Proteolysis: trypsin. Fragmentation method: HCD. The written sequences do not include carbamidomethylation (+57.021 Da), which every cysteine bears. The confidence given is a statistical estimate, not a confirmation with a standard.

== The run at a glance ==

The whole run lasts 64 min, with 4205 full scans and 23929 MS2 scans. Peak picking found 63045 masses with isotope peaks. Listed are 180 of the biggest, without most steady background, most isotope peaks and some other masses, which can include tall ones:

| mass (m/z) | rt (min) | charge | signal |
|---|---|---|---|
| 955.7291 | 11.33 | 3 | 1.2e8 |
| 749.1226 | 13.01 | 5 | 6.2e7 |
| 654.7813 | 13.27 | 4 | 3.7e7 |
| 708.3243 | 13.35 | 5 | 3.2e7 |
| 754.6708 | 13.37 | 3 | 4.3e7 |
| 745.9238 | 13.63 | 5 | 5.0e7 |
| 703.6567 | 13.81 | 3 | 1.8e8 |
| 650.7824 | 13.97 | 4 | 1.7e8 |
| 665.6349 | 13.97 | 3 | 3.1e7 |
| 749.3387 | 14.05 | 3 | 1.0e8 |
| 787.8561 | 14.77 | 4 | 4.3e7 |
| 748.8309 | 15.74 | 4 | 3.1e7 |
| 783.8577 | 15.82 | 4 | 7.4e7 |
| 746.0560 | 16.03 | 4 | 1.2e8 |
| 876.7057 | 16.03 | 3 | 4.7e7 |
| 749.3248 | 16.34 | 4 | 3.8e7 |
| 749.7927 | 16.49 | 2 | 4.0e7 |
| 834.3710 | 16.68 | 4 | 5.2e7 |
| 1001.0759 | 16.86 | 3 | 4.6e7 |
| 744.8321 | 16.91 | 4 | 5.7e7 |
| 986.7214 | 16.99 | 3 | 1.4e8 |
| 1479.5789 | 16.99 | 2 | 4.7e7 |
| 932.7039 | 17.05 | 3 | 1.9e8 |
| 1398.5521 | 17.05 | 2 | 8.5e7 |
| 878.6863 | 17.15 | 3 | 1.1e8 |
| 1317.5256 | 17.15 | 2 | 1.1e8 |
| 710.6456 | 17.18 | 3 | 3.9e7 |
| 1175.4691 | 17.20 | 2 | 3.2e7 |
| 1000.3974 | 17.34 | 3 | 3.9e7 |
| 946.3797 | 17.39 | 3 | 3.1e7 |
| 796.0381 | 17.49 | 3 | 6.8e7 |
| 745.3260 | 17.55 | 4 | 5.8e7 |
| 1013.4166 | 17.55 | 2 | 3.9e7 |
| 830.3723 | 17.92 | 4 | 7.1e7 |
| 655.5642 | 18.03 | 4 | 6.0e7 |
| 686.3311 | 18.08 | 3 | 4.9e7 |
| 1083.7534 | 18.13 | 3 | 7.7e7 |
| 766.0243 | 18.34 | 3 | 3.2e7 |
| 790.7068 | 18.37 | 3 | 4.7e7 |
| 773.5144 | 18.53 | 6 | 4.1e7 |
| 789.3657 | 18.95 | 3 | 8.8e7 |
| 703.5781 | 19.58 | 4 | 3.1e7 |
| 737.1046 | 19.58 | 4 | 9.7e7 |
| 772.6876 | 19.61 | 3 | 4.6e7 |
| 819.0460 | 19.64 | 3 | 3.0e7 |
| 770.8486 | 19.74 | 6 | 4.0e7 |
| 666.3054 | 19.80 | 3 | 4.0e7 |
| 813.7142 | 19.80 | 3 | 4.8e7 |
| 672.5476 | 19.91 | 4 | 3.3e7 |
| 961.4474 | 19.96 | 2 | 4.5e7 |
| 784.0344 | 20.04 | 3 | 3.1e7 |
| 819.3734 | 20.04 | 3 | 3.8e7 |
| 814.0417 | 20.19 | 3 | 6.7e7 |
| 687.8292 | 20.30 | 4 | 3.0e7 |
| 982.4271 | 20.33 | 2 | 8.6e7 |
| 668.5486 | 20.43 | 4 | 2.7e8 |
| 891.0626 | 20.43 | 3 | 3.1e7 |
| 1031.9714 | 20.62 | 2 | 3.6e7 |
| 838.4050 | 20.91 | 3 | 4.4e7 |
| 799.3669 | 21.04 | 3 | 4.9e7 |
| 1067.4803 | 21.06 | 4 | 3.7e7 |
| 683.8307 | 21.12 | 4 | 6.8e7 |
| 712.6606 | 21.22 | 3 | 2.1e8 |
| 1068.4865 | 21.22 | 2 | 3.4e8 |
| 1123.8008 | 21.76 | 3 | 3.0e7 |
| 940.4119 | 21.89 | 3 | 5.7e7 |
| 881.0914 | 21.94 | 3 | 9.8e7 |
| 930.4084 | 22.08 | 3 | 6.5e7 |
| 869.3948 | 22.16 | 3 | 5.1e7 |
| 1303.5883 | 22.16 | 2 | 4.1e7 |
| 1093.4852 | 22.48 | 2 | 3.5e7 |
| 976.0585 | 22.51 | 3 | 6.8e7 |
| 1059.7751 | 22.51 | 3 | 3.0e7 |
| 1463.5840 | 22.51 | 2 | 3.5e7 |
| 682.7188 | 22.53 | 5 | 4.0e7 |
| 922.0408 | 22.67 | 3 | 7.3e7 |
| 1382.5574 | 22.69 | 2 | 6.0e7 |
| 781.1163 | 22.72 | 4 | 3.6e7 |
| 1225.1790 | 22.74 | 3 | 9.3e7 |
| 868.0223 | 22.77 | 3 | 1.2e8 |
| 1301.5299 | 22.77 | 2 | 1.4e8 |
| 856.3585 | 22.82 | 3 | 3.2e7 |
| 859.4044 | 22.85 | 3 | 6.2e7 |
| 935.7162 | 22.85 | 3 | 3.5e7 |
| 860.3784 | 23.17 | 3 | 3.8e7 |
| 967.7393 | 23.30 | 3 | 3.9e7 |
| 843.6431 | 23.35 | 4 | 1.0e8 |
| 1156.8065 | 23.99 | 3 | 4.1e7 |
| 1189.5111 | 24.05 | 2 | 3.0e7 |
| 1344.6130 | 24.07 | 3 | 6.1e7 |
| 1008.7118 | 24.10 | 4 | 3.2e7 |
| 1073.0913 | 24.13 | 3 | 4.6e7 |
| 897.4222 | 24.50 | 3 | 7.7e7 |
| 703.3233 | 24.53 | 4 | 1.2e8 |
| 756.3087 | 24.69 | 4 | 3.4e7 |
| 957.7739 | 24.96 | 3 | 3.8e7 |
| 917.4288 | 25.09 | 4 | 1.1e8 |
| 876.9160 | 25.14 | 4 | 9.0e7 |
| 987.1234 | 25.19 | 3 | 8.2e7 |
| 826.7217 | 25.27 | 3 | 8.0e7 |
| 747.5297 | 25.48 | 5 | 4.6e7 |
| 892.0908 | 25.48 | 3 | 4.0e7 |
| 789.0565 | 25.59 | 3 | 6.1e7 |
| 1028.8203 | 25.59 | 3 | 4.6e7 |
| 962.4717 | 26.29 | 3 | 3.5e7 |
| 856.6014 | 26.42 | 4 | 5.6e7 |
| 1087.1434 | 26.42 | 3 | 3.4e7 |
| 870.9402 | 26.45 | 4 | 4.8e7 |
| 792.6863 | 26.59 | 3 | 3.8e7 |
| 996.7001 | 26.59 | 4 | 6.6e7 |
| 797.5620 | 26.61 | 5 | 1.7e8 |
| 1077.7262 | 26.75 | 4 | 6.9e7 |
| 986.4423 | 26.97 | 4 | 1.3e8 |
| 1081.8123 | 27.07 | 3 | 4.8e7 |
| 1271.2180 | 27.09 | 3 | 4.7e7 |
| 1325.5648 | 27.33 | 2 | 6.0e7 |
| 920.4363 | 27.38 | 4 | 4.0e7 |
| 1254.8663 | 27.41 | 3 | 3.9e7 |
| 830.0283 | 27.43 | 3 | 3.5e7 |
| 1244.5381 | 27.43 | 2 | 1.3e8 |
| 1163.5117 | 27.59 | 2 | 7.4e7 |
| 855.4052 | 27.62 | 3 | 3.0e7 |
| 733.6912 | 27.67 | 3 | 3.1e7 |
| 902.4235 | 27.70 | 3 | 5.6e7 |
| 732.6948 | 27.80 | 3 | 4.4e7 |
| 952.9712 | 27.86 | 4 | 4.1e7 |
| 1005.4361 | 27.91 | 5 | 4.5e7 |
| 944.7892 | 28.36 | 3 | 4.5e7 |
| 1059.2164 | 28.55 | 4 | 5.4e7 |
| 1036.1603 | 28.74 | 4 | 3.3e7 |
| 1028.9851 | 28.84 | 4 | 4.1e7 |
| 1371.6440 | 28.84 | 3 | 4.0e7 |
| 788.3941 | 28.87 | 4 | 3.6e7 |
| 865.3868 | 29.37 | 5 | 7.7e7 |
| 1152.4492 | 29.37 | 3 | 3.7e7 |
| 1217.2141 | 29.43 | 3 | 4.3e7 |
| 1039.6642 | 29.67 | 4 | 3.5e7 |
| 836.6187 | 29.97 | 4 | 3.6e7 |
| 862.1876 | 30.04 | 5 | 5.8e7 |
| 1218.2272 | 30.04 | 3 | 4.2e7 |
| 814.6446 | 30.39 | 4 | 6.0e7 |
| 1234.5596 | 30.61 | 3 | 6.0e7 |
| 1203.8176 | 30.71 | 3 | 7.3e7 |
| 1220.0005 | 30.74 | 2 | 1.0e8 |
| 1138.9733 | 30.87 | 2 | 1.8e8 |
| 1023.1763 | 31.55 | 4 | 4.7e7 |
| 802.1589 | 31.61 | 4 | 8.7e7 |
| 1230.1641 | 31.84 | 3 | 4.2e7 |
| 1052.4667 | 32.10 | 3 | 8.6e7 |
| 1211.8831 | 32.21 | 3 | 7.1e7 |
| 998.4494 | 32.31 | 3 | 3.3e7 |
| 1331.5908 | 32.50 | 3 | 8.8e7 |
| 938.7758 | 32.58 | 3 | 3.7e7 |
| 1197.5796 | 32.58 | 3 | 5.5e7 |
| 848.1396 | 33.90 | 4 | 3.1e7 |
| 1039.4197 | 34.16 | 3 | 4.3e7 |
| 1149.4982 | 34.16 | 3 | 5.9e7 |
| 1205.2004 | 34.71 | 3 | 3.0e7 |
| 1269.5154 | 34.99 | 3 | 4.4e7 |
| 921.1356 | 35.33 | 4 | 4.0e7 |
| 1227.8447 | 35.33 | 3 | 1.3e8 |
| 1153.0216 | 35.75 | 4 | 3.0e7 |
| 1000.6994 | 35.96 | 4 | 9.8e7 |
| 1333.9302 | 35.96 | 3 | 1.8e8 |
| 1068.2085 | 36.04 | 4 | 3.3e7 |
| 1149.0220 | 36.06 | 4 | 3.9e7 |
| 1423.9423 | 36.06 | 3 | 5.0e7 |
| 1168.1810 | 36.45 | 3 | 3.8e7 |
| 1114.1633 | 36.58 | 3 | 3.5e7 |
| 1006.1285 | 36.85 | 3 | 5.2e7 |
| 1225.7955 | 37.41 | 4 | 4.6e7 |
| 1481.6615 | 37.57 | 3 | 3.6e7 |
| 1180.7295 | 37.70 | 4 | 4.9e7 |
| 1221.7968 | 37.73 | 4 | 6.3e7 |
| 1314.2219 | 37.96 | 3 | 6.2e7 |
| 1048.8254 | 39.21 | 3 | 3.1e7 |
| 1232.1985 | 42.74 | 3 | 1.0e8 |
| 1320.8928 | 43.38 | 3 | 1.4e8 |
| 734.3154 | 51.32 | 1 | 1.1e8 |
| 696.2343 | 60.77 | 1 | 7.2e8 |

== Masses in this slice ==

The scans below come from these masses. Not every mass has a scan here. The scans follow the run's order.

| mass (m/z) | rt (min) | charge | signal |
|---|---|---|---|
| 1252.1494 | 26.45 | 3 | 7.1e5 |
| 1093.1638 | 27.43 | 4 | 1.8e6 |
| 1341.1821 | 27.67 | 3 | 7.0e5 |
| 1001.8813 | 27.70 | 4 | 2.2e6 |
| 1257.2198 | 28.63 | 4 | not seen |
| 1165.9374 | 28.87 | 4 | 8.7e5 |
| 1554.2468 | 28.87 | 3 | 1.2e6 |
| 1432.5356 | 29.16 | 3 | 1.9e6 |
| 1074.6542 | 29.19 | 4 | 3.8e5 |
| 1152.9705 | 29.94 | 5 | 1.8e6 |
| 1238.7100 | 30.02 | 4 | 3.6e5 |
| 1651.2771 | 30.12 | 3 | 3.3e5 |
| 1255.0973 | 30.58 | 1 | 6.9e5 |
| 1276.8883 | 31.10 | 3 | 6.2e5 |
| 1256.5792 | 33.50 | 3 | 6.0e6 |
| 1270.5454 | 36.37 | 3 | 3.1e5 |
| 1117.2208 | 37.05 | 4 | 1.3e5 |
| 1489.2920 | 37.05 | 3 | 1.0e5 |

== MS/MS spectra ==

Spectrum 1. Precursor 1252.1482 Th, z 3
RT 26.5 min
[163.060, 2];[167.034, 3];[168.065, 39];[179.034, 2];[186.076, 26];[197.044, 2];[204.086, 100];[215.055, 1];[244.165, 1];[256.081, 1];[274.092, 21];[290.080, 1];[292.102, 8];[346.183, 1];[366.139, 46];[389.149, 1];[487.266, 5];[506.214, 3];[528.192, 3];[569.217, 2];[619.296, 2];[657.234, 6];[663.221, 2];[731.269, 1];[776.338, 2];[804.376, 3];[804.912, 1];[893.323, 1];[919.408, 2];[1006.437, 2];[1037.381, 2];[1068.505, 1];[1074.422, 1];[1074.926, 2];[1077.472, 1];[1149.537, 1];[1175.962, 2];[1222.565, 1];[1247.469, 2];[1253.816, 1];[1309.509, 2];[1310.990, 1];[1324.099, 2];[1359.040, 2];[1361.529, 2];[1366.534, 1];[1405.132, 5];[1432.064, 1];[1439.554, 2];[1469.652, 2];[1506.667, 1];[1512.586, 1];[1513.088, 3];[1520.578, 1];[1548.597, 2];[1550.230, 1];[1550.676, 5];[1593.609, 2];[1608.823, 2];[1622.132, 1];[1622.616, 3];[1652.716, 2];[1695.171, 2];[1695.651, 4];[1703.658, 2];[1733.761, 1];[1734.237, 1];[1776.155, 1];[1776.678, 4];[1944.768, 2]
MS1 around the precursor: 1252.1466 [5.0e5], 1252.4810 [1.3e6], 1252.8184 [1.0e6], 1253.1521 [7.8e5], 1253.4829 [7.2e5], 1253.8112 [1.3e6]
Ions assigned: none made
Peptide matches: no reliable match

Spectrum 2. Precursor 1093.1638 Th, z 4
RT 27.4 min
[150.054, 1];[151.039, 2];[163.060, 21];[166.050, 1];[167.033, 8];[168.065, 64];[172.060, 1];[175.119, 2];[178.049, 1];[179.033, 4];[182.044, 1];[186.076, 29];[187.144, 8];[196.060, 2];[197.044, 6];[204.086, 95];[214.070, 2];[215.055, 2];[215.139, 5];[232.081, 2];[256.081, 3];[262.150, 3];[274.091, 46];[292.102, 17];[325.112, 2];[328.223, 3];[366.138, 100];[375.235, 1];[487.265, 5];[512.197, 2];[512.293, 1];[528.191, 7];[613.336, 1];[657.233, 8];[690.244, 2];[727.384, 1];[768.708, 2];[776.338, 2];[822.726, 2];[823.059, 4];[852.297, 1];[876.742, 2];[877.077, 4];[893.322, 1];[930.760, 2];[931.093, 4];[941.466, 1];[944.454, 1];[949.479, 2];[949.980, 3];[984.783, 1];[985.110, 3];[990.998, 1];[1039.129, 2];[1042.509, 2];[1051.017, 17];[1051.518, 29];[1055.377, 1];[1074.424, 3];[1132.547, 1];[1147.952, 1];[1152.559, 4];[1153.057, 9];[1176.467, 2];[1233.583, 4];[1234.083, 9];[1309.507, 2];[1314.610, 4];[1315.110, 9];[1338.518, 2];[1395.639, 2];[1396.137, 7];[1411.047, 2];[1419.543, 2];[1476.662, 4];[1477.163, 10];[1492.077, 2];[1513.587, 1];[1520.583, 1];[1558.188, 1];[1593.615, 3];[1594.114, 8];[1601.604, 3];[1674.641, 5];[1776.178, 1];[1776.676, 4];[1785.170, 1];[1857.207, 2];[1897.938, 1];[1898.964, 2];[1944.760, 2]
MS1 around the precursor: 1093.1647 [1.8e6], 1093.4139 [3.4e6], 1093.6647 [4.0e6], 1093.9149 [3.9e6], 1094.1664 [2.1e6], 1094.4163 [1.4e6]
Ions assigned: none made
Peptide matches: no confident match

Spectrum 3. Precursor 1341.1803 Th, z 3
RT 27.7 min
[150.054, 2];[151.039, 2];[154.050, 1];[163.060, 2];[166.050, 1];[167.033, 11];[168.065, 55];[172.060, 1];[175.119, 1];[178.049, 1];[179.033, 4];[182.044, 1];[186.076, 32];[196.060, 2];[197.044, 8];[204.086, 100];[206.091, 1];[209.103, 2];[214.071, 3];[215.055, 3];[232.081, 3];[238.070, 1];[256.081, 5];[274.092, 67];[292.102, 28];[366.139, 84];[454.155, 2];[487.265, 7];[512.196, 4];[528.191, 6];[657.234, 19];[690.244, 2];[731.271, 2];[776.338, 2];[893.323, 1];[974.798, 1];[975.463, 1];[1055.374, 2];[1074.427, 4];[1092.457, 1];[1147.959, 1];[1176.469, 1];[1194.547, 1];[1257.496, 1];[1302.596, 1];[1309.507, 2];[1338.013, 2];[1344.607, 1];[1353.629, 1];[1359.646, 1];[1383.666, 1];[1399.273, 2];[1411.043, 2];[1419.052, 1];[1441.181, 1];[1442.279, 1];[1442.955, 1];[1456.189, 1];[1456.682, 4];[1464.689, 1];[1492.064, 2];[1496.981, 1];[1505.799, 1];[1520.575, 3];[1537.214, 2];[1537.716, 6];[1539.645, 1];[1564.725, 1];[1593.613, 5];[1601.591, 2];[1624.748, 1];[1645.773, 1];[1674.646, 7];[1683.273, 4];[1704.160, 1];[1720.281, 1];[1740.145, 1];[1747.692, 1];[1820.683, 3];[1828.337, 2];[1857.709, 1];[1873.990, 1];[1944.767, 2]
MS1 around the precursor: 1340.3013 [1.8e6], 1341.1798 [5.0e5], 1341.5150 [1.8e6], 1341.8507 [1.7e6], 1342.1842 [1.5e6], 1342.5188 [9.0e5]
Ions assigned:
- 487.265: y4
- 776.338: y6
- 1092.457: y9
- 1309.507: y11
- 893.323: b9-NH3
- 168.065: ox HexNAc-2H2O
- 186.076: ox HexNAc-H2O
- 204.086: ox HexNAc
- 366.139: ox HexHexNAc
- 512.196: ox HexHexNAcFuc
- 528.191: ox Hex2HexNAc
- 1074.427: Y1++
- 1338.013: Y4++
- 1419.052: Y5++
- 1944.767: Y0
Peptide matches:
#1 GNFSTEGCGCVCEPGWK, glycosylated (about 2077 Da of glycan, composition uncertain) (fairly high, 90%)

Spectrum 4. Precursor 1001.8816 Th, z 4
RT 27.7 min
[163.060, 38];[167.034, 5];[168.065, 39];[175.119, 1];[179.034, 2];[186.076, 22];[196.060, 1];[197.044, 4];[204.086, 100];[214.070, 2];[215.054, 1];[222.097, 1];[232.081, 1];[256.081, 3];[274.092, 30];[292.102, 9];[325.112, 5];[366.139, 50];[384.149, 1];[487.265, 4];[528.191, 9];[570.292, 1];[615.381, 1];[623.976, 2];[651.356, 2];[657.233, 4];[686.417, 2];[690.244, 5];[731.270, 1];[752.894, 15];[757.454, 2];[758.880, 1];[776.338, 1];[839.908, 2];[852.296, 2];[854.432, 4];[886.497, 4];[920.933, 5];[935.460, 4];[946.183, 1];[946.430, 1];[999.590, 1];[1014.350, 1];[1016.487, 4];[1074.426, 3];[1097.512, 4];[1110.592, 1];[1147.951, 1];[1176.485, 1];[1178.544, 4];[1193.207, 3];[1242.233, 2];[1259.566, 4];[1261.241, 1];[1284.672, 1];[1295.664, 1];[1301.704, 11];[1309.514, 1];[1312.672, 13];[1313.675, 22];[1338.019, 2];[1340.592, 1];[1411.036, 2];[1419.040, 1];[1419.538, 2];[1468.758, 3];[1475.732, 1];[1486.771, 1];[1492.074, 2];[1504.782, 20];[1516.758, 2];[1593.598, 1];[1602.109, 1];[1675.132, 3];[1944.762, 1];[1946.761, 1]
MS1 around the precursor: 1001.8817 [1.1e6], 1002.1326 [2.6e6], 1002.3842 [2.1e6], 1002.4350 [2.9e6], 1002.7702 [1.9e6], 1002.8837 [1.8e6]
Ions assigned: none made
Peptide matches: none found

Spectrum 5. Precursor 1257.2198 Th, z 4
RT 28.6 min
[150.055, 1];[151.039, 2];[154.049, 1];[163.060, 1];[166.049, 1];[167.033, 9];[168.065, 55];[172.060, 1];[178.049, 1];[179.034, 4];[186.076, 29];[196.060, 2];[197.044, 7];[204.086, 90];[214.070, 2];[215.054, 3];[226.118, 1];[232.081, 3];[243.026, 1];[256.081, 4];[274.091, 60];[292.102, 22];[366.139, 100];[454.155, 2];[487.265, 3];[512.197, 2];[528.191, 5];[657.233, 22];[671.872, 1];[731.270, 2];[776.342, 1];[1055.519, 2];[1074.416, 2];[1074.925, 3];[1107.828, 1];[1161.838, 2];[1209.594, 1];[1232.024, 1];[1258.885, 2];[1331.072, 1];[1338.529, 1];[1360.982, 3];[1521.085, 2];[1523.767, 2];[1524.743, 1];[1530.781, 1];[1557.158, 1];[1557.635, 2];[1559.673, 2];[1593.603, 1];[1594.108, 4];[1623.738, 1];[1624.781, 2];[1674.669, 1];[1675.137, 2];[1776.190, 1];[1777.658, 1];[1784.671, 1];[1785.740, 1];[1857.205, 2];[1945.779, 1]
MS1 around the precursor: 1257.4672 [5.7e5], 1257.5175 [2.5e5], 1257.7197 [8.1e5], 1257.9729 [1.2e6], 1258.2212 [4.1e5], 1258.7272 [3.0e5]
Ions assigned: none made
Peptide matches: unidentified

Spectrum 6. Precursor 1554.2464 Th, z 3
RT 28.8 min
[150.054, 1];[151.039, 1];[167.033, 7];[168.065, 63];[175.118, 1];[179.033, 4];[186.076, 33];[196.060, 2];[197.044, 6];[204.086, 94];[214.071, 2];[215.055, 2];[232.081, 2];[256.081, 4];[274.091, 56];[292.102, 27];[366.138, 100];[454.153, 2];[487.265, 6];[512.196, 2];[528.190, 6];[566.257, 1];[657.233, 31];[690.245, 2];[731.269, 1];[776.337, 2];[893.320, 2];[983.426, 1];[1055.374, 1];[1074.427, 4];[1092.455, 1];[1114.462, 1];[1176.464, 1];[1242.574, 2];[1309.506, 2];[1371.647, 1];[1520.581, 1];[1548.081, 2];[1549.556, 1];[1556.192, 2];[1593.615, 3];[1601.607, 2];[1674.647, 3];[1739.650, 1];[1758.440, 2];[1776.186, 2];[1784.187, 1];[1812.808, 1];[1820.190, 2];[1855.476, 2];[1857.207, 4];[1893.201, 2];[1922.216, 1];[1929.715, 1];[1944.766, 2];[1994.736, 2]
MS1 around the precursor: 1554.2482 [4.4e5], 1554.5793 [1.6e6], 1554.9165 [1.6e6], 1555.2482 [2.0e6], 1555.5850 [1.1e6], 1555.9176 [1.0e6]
Ions assigned:
- 487.265: y4
- 776.337: y6
- 1092.455: y9
- 1309.506: y11
- 893.320: b9-NH3
- 168.065: ox HexNAc-2H2O
- 186.076: ox HexNAc-H2O
- 204.086: ox HexNAc
- 274.091: ox NeuAc-H2O
- 292.102: ox NeuAc
- 366.138: ox HexHexNAc
- 512.196: ox HexHexNAcFuc
- 528.190: ox Hex2HexNAc
- 657.233: ox HexHexNAcNeuAc
- 1074.427: Y1++
- 1944.766: Y0
Peptide matches:
#1 GN[Glycan:HexNAc5Hex6Fuc1NeuAc2]FSTEGCGCVCEPGWK (fairly high, 90%)

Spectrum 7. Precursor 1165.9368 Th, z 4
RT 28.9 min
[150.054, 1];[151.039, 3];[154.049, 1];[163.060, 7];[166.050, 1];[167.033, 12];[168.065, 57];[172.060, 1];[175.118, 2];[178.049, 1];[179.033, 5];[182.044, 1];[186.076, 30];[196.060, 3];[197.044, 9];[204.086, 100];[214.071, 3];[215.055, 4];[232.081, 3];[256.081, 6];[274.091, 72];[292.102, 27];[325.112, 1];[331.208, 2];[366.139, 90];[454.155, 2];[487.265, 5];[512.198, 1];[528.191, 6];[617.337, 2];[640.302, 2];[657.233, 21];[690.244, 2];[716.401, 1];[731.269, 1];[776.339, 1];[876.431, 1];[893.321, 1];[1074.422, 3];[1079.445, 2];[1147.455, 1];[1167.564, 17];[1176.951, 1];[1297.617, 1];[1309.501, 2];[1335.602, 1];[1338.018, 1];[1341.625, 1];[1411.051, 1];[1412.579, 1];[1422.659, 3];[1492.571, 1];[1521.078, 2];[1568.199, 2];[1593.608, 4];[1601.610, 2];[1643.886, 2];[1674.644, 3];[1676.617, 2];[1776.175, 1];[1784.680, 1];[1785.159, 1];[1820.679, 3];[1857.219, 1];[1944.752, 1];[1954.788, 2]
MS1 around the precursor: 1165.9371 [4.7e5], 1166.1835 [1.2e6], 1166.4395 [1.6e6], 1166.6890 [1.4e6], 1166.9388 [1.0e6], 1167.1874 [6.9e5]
Ions assigned: none made
Peptide matches: unknown

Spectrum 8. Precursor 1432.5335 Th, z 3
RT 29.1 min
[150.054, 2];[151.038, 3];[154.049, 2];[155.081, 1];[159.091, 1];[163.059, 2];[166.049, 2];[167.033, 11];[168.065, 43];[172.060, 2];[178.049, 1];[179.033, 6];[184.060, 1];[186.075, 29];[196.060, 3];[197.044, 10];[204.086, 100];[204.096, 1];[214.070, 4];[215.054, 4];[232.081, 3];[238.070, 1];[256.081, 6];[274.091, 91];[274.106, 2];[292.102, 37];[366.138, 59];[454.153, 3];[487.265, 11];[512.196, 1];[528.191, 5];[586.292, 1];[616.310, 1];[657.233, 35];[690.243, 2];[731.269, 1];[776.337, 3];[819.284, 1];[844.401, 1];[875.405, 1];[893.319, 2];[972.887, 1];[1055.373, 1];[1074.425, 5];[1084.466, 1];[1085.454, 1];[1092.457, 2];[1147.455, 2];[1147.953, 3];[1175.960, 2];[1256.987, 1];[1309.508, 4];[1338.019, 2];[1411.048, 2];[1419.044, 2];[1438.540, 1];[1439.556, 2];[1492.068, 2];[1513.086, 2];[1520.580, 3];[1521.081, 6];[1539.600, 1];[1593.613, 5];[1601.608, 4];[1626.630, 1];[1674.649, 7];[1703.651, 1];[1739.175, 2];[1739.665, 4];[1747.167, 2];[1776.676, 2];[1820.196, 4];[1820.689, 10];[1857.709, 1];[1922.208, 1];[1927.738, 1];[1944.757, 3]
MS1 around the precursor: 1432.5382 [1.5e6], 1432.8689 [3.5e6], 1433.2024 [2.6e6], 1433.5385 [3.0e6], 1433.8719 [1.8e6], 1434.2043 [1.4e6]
Ions assigned:
- 487.265: y4
- 616.310: y5
- 776.337: y6
- 875.405: y7
- 1092.457: y9
- 1309.508: y11
- 1438.540: y12
- 1539.600: y13
- 1626.630: y14
- 168.065: ox HexNAc-2H2O
- 186.075: ox HexNAc-H2O
- 204.086: ox HexNAc
- 274.091: ox NeuAc-H2O
- 292.102: ox NeuAc
- 366.138: ox HexHexNAc
- 512.196: ox HexHexNAcFuc
- 528.191: ox Hex2HexNAc
- 657.233: ox HexHexNAcNeuAc
- 972.887: Y0++
- 1074.425: Y1++
- 1147.455: Y1+Fuc++
- 1175.960: Y2++
- 1256.987: Y3++
- 1338.019: Y4++
- 1419.044: Y5++
- 1944.757: Y0
- 155.081: int(PG)
- 159.091: immonium W
- 1147.953: Y1+Fuc++ M+1
Peptide matches:
#1 GN[Glycan:HexNAc4Hex5Fuc1NeuAc2]FSTEGCGCVCEPGWK (fairly high, 90%)

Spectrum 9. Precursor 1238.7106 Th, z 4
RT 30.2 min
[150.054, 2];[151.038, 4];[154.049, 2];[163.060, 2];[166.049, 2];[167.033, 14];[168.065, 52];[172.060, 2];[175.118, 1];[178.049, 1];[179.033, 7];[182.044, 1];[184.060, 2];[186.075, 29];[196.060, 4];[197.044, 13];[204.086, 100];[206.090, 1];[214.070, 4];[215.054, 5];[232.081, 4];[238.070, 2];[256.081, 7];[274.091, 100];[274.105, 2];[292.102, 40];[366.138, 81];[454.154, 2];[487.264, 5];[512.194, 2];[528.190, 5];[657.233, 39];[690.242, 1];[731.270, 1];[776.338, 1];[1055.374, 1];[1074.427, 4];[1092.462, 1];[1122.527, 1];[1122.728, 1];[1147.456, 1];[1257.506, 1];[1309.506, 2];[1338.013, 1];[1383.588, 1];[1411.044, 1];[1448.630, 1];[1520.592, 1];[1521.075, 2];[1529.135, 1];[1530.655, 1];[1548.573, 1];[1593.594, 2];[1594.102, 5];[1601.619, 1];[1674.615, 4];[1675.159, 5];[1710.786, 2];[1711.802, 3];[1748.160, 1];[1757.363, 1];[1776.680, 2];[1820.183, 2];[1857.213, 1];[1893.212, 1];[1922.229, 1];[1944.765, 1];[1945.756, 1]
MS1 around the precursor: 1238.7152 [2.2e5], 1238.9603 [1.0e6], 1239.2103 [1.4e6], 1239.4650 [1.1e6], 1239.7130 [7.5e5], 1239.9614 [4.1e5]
Ions assigned:
- 487.264: y4
- 776.338: y6
- 1092.462: y9
- 1309.506: y11
- 168.065: ox HexNAc-2H2O
- 186.075: ox HexNAc-H2O
- 204.086: ox HexNAc
- 274.091: ox NeuAc-H2O
- 292.102: ox NeuAc
- 366.138: ox HexHexNAc
- 512.194: ox HexHexNAcFuc
- 528.190: ox Hex2HexNAc
- 657.233: ox HexHexNAcNeuAc
- 1074.427: Y1++
- 1147.456: Y1+Fuc++
- 1338.013: Y4++
- 1944.765: Y0
- 1945.756: Y0 M+1
Peptide matches:
#1 GN[Glycan:HexNAc5Hex6Fuc1NeuAc3]FSTEGCGCVCEPGWK (fairly high, 90%)

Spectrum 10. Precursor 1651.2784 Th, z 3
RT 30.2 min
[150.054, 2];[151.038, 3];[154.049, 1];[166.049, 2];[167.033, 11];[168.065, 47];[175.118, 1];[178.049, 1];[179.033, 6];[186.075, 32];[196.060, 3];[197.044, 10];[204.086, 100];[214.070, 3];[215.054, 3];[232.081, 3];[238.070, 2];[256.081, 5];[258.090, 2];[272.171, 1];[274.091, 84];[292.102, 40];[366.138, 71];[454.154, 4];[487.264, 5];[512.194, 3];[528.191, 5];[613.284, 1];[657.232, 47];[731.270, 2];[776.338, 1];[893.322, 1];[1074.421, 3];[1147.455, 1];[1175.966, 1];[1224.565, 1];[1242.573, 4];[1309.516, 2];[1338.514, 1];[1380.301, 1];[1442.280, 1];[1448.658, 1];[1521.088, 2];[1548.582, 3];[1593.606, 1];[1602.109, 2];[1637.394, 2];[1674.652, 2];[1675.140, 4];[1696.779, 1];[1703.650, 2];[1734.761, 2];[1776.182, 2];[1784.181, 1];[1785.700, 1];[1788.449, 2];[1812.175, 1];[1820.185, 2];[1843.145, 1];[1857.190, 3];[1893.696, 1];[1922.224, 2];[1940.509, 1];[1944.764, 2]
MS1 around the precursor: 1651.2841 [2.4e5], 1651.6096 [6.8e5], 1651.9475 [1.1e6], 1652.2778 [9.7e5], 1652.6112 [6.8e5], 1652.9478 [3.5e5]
Ions assigned: none made
Peptide matches: unknown

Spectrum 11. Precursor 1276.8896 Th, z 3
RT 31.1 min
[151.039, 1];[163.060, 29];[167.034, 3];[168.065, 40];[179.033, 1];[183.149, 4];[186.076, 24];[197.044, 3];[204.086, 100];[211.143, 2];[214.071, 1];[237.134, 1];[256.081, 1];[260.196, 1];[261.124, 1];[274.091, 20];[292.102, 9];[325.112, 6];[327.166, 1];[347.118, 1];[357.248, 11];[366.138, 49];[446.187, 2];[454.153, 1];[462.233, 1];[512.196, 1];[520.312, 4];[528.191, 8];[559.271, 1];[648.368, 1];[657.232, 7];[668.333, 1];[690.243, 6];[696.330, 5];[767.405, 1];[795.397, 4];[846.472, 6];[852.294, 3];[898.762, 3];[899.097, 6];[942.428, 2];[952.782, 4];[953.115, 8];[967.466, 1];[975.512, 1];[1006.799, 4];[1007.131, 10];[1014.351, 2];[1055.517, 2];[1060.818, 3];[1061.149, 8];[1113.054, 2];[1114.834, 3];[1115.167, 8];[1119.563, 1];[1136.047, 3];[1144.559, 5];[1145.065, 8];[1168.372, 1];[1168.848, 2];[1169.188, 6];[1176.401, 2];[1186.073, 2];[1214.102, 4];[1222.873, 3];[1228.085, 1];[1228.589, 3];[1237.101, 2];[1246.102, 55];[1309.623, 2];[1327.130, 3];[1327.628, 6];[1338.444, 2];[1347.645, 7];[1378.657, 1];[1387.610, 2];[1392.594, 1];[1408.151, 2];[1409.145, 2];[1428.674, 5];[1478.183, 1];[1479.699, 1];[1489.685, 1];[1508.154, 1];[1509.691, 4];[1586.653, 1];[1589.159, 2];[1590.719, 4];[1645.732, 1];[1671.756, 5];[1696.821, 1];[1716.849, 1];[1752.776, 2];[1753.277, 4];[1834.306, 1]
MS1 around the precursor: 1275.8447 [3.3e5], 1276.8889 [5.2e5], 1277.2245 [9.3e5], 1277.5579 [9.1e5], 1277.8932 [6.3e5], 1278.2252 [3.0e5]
Ions assigned:
- 260.196: y2
- 357.248: y3
- 520.312: y4
- 648.368: y6
- 846.472: y8
- 975.512: y9
- 1119.563: y11
- 347.118: b4
- 446.187: b5
- 559.271: b6
- 696.330: b7
- 795.397: b8
- 942.428: b9
- 1055.517: b10
- 1378.657: b14-CH4SO
- 668.333: a7
- 767.405: a8
- 168.065: ox HexNAc-2H2O
- 186.076: ox HexNAc-H2O
- 204.086: ox HexNAc
- 366.138: ox HexHexNAc
- 528.191: ox Hex2HexNAc
- 898.762: Y2+++
- 952.782: Y3+++
- 1006.799: Y4+++
- 1060.818: Y5+++
- 1144.559: Y0++
- 1246.102: Y1++
- 1347.645: Y2++
- 1428.674: Y3++
- 1509.691: Y4++
- 1590.719: Y5++
- 183.149: int(PI-CO)
- 211.143: int(PI)
- 237.134: int(HV)
- 261.124: int(M[Oxidation]L)
- 327.166: int(PTGA)
- 899.097: Y2+++ M+1
- 953.115: Y3+++ M+1
- 1007.131: Y4+++ M+1
- 1061.149: Y5+++ M+1
- 1145.065: Y0++ M+1
Peptide matches:
#1 DSSGVIHVM[Oxidation]LNGSEPTGAYPIK with an N-glycan of about 1541 Da, composition not settled (fairly high, 90%)

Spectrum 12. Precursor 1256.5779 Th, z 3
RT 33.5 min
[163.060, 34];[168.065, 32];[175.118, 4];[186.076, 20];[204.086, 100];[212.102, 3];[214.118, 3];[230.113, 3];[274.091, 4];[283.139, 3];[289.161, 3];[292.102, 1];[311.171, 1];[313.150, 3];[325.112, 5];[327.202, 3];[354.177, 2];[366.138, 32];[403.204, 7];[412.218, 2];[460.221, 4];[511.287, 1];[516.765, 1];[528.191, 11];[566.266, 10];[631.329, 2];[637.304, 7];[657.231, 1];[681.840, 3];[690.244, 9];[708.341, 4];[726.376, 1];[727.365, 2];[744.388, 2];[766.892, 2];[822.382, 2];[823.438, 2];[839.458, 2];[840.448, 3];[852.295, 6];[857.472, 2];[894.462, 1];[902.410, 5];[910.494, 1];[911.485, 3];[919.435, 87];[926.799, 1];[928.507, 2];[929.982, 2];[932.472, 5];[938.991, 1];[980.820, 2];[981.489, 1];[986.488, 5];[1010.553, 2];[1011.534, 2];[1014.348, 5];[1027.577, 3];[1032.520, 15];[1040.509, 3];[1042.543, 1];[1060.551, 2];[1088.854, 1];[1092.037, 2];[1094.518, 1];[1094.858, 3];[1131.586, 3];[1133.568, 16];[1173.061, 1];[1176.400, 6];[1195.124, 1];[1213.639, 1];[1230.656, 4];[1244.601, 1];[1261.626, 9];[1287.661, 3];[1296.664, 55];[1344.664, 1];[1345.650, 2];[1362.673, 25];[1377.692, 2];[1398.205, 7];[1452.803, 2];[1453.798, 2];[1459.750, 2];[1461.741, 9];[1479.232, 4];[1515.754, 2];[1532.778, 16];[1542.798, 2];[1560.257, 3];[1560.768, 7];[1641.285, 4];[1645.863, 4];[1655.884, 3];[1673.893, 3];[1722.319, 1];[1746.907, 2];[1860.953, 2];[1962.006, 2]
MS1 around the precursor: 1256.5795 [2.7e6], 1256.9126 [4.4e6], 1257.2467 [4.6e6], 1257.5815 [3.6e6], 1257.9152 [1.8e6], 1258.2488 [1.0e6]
Ions assigned:
- 175.118: y1
- 289.161: y2
- 403.204: y3
- 566.266: y4
- 637.304: y5
- 708.341: y6
- 822.382: y7
- 919.435: y8
- 460.221: y8++
- 1032.520: y9
- 516.765: y9++
- 1133.568: y10
- 1261.626: y11
- 1362.673: y12
- 681.840: y12++
- 1461.741: y13
- 1532.778: y14
- 766.892: y14++
- 1645.863: y15
- 823.438: y15++
- 1746.907: y16
- 1860.953: y17
- 1962.006: y18
- 214.118: b2
- 327.202: b3
- 744.388: b7
- 857.472: b8
- 928.507: b9
- 1027.577: b10
- 902.410: y8-NH3
- 1244.601: y11-NH3
- 1344.664: y12-H2O
- 1345.650: y12-NH3
- 1515.754: y14-NH3
- 511.287: b5-H2O
- 726.376: b7-H2O
- 727.365: b7-NH3
- 839.458: b8-H2O
- 840.448: b8-NH3
- 910.494: b9-H2O
- 911.485: b9-NH3
- 1010.553: b10-NH3
- 1452.803: b14-H2O
- 1453.798: b14-NH3
- 168.065: ox HexNAc-2H2O
- 186.076: ox HexNAc-H2O
- 204.086: ox HexNAc
- 366.138: ox HexHexNAc
- 528.191: ox Hex2HexNAc
- 932.472: Y2+++
- 986.488: Y3+++
- 1040.509: Y4+++
- 1094.518: Y5+++
- 1195.124: Y0++
- 1296.664: Y1++
- 1398.205: Y2++
- 1479.232: Y3++
- 1560.257: Y4++
- 1641.285: Y5++
- 212.102: int(PN)
- 230.113: int(TQ)
- 283.139: int(PNA)
- 354.177: int(PNAA)
- 1094.858: Y5+++ M+1
- 1560.768: Y4++ M+1
Peptide matches:
#1 VNLTTNTIAVTQTLPNAAYNNR, glycosylated (about 1378 Da of glycan, composition uncertain) (fairly high, 90%)

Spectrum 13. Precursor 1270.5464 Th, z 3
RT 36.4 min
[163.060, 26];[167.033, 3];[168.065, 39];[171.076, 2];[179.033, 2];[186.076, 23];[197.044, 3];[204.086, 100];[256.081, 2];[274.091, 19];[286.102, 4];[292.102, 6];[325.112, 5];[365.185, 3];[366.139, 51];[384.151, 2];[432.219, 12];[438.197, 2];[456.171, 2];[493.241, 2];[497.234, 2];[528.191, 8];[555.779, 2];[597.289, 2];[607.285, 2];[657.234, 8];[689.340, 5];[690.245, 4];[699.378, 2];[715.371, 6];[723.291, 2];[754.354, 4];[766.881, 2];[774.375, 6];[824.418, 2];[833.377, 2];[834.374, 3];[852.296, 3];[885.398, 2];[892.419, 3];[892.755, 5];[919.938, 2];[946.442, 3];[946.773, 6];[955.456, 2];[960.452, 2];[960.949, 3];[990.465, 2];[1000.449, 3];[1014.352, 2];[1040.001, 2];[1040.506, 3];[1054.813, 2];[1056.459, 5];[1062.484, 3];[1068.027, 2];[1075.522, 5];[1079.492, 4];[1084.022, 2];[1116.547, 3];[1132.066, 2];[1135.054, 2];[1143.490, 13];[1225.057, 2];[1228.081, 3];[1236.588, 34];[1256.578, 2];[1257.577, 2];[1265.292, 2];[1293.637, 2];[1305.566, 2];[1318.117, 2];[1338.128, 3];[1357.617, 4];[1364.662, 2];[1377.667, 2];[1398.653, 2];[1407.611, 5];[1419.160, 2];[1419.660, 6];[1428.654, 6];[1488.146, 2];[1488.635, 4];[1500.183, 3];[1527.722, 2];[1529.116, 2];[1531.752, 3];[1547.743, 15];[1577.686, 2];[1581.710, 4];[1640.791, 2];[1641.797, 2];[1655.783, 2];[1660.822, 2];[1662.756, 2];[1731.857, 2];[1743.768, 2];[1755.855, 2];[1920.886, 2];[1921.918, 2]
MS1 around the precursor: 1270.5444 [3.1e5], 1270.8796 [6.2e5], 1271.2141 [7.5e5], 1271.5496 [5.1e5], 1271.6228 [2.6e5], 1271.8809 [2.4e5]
Ions assigned:
- 365.185: y3
- 493.241: y4
- 607.285: y5
- 754.354: y6
- 885.398: y7
- 1056.459: y9
- 1143.490: y10
- 1256.578: y11
- 1357.617: y12
- 1428.654: y13
- 1527.722: y14
- 1655.783: y15
- 1079.492: y10-CH4SO
- 1364.662: y13-CH4SO
- 384.151: b4-H2O
- 497.234: b5-H2O
- 597.289: b6-NH3
- 824.418: b8-NH3
- 168.065: ox HexNAc-2H2O
- 186.076: ox HexNAc-H2O
- 204.086: ox HexNAc
- 366.139: ox HexHexNAc
- 528.191: ox Hex2HexNAc
- 892.419: Y2+++
- 946.442: Y3+++
- 1000.449: Y4+++
- 1135.054: Y0++
- 1236.588: Y1++
- 1338.128: Y2++
- 1419.160: Y3++
- 1500.183: Y4++
- 892.755: Y2+++ M+1
- 946.773: Y3+++ M+1
- 1257.577: y11 M+1
- 1419.660: Y3++ M+1
Peptide matches:
#1 ENGTLVQVATISGNMFNQM[Oxidation]AK plus an N-glycan near 1541 Da; its composition is open (fairly high, 90%)

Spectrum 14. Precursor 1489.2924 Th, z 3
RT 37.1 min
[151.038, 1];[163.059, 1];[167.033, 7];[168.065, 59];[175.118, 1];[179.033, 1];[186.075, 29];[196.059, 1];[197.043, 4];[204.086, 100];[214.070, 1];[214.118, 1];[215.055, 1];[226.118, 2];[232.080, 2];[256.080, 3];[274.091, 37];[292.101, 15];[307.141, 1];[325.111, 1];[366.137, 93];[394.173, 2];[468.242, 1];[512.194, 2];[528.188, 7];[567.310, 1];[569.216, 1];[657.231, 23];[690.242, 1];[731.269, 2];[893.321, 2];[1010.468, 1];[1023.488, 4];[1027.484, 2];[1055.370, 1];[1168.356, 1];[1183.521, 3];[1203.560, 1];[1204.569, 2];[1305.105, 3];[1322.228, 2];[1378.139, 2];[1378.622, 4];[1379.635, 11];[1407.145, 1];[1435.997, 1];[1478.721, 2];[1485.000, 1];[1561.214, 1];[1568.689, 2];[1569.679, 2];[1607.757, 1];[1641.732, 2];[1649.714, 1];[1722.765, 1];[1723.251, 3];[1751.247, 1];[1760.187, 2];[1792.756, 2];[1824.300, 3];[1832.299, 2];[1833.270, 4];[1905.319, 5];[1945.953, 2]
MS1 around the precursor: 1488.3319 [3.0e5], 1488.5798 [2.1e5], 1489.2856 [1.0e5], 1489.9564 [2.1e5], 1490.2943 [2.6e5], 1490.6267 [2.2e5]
Ions assigned:
- 307.141: y2
- 394.173: y3
- 1023.488: y9
- 1183.521: y10
- 1379.635: y12
- 1478.721: y13
- 1607.757: y14
- 1945.953: y17
- 214.118: b2
- 1027.484: b9
- 1010.468: b9-NH3
- 168.065: ox HexNAc-2H2O
- 186.075: ox HexNAc-H2O
- 204.086: ox HexNAc
- 274.091: ox NeuAc-H2O
- 292.101: ox NeuAc
- 366.137: ox HexHexNAc
- 512.194: ox HexHexNAcFuc
- 528.188: ox Hex2HexNAc
- 657.231: ox HexHexNAcNeuAc
- 1203.560: Y0++
- 1305.105: Y1++
- 1378.139: Y1+Fuc++
- 1568.689: Y4++
- 1649.714: Y5++
- 226.118: int(PQ)
- 468.242: int(PQLE)
- 567.310: int(PQLEV)
Peptide matches:
#1 N[Glycan:HexNAc4Hex5Fuc1NeuAc1]VSCPQLEVPVCPSGFQLSCK (fairly high, 90%)

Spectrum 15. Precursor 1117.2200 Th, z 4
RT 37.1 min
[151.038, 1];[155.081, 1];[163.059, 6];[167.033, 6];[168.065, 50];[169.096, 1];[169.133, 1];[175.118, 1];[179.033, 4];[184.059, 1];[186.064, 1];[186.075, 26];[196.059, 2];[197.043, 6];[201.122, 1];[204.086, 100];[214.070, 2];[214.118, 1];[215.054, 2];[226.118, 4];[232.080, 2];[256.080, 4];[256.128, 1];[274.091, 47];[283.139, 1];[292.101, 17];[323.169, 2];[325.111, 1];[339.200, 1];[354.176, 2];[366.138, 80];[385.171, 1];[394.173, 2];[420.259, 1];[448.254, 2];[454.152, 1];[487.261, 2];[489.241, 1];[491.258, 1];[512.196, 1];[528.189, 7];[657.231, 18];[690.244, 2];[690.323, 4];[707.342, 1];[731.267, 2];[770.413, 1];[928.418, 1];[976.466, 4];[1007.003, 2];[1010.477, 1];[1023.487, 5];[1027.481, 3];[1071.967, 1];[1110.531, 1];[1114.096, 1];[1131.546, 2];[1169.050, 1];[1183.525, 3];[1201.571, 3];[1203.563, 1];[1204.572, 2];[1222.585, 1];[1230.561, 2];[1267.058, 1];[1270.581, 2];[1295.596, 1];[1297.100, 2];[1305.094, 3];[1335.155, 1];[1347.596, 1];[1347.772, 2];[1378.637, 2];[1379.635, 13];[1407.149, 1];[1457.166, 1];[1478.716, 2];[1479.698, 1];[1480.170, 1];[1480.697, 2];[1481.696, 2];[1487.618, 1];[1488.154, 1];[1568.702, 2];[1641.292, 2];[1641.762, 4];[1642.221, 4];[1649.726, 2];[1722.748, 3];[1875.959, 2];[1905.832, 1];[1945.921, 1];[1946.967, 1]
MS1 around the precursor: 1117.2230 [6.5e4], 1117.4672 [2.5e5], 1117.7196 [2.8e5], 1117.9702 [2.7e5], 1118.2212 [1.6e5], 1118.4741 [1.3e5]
Ions assigned:
- 394.173: y3
- 1023.487: y9
- 1183.525: y10
- 1379.635: y12
- 690.323: y12++
- 1478.716: y13
- 1945.921: y17
- 214.118: b2
- 928.418: b8
- 1027.481: b9
- 1480.697: b13
- 489.241: y4-H2O
- 283.139: b3-H2O
- 168.065: ox HexNAc-2H2O
- 186.075: ox HexNAc-H2O
- 204.086: ox HexNAc
- 274.091: ox NeuAc-H2O
- 292.101: ox NeuAc
- 366.138: ox HexHexNAc
- 512.196: ox HexHexNAcFuc
- 528.189: ox Hex2HexNAc
- 657.231: ox HexHexNAcNeuAc
- 1203.563: Y0++
- 1305.094: Y1++
- 1568.702: Y4++
- 1649.726: Y5++
- 201.122: int(LS)
- 226.118: int(PQ)
- 339.200: int(PQL)
- 1481.696: b13 M+1
Peptide matches:
#1 N[Glycan:HexNAc4Hex5Fuc1NeuAc1]VSCPQLEVPVCPSGFQLSCK (fairly high, 90%)

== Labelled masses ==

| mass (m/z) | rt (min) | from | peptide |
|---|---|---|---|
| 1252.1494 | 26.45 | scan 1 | unassigned |
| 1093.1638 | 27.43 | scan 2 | unassigned |
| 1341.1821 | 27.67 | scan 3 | GNFSTEGCGCVCEPGWK plus an N-glycan near 2077 Da; its composition is open |
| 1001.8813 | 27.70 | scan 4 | unassigned |
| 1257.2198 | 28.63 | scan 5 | unassigned |
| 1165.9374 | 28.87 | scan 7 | unassigned |
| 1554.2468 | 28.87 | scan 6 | GN[Glycan:HexNAc5Hex6Fuc1NeuAc2]FSTEGCGCVCEPGWK |
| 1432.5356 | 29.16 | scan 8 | GN[Glycan:HexNAc4Hex5Fuc1NeuAc2]FSTEGCGCVCEPGWK |
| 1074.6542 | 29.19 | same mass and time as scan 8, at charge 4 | GN[Glycan:HexNAc4Hex5Fuc1NeuAc2]FSTEGCGCVCEPGWK |
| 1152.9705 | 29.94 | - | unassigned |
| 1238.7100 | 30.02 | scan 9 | GN[Glycan:HexNAc5Hex6Fuc1NeuAc3]FSTEGCGCVCEPGWK |
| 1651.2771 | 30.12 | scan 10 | unassigned |
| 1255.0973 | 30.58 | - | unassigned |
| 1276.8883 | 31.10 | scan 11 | DSSGVIHVM[Oxidation]LNGSEPTGAYPIK, glycosylated (about 1541 Da of glycan, composition uncertain) |
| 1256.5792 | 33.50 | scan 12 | VNLTTNTIAVTQTLPNAAYNNR plus an N-glycan near 1378 Da; its composition is open |
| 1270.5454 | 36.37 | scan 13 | ENGTLVQVATISGNMFNQM[Oxidation]AK, glycosylated (about 1541 Da of glycan, composition uncertain) |
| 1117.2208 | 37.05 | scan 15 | N[Glycan:HexNAc4Hex5Fuc1NeuAc1]VSCPQLEVPVCPSGFQLSCK |
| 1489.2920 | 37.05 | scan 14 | N[Glycan:HexNAc4Hex5Fuc1NeuAc1]VSCPQLEVPVCPSGFQLSCK |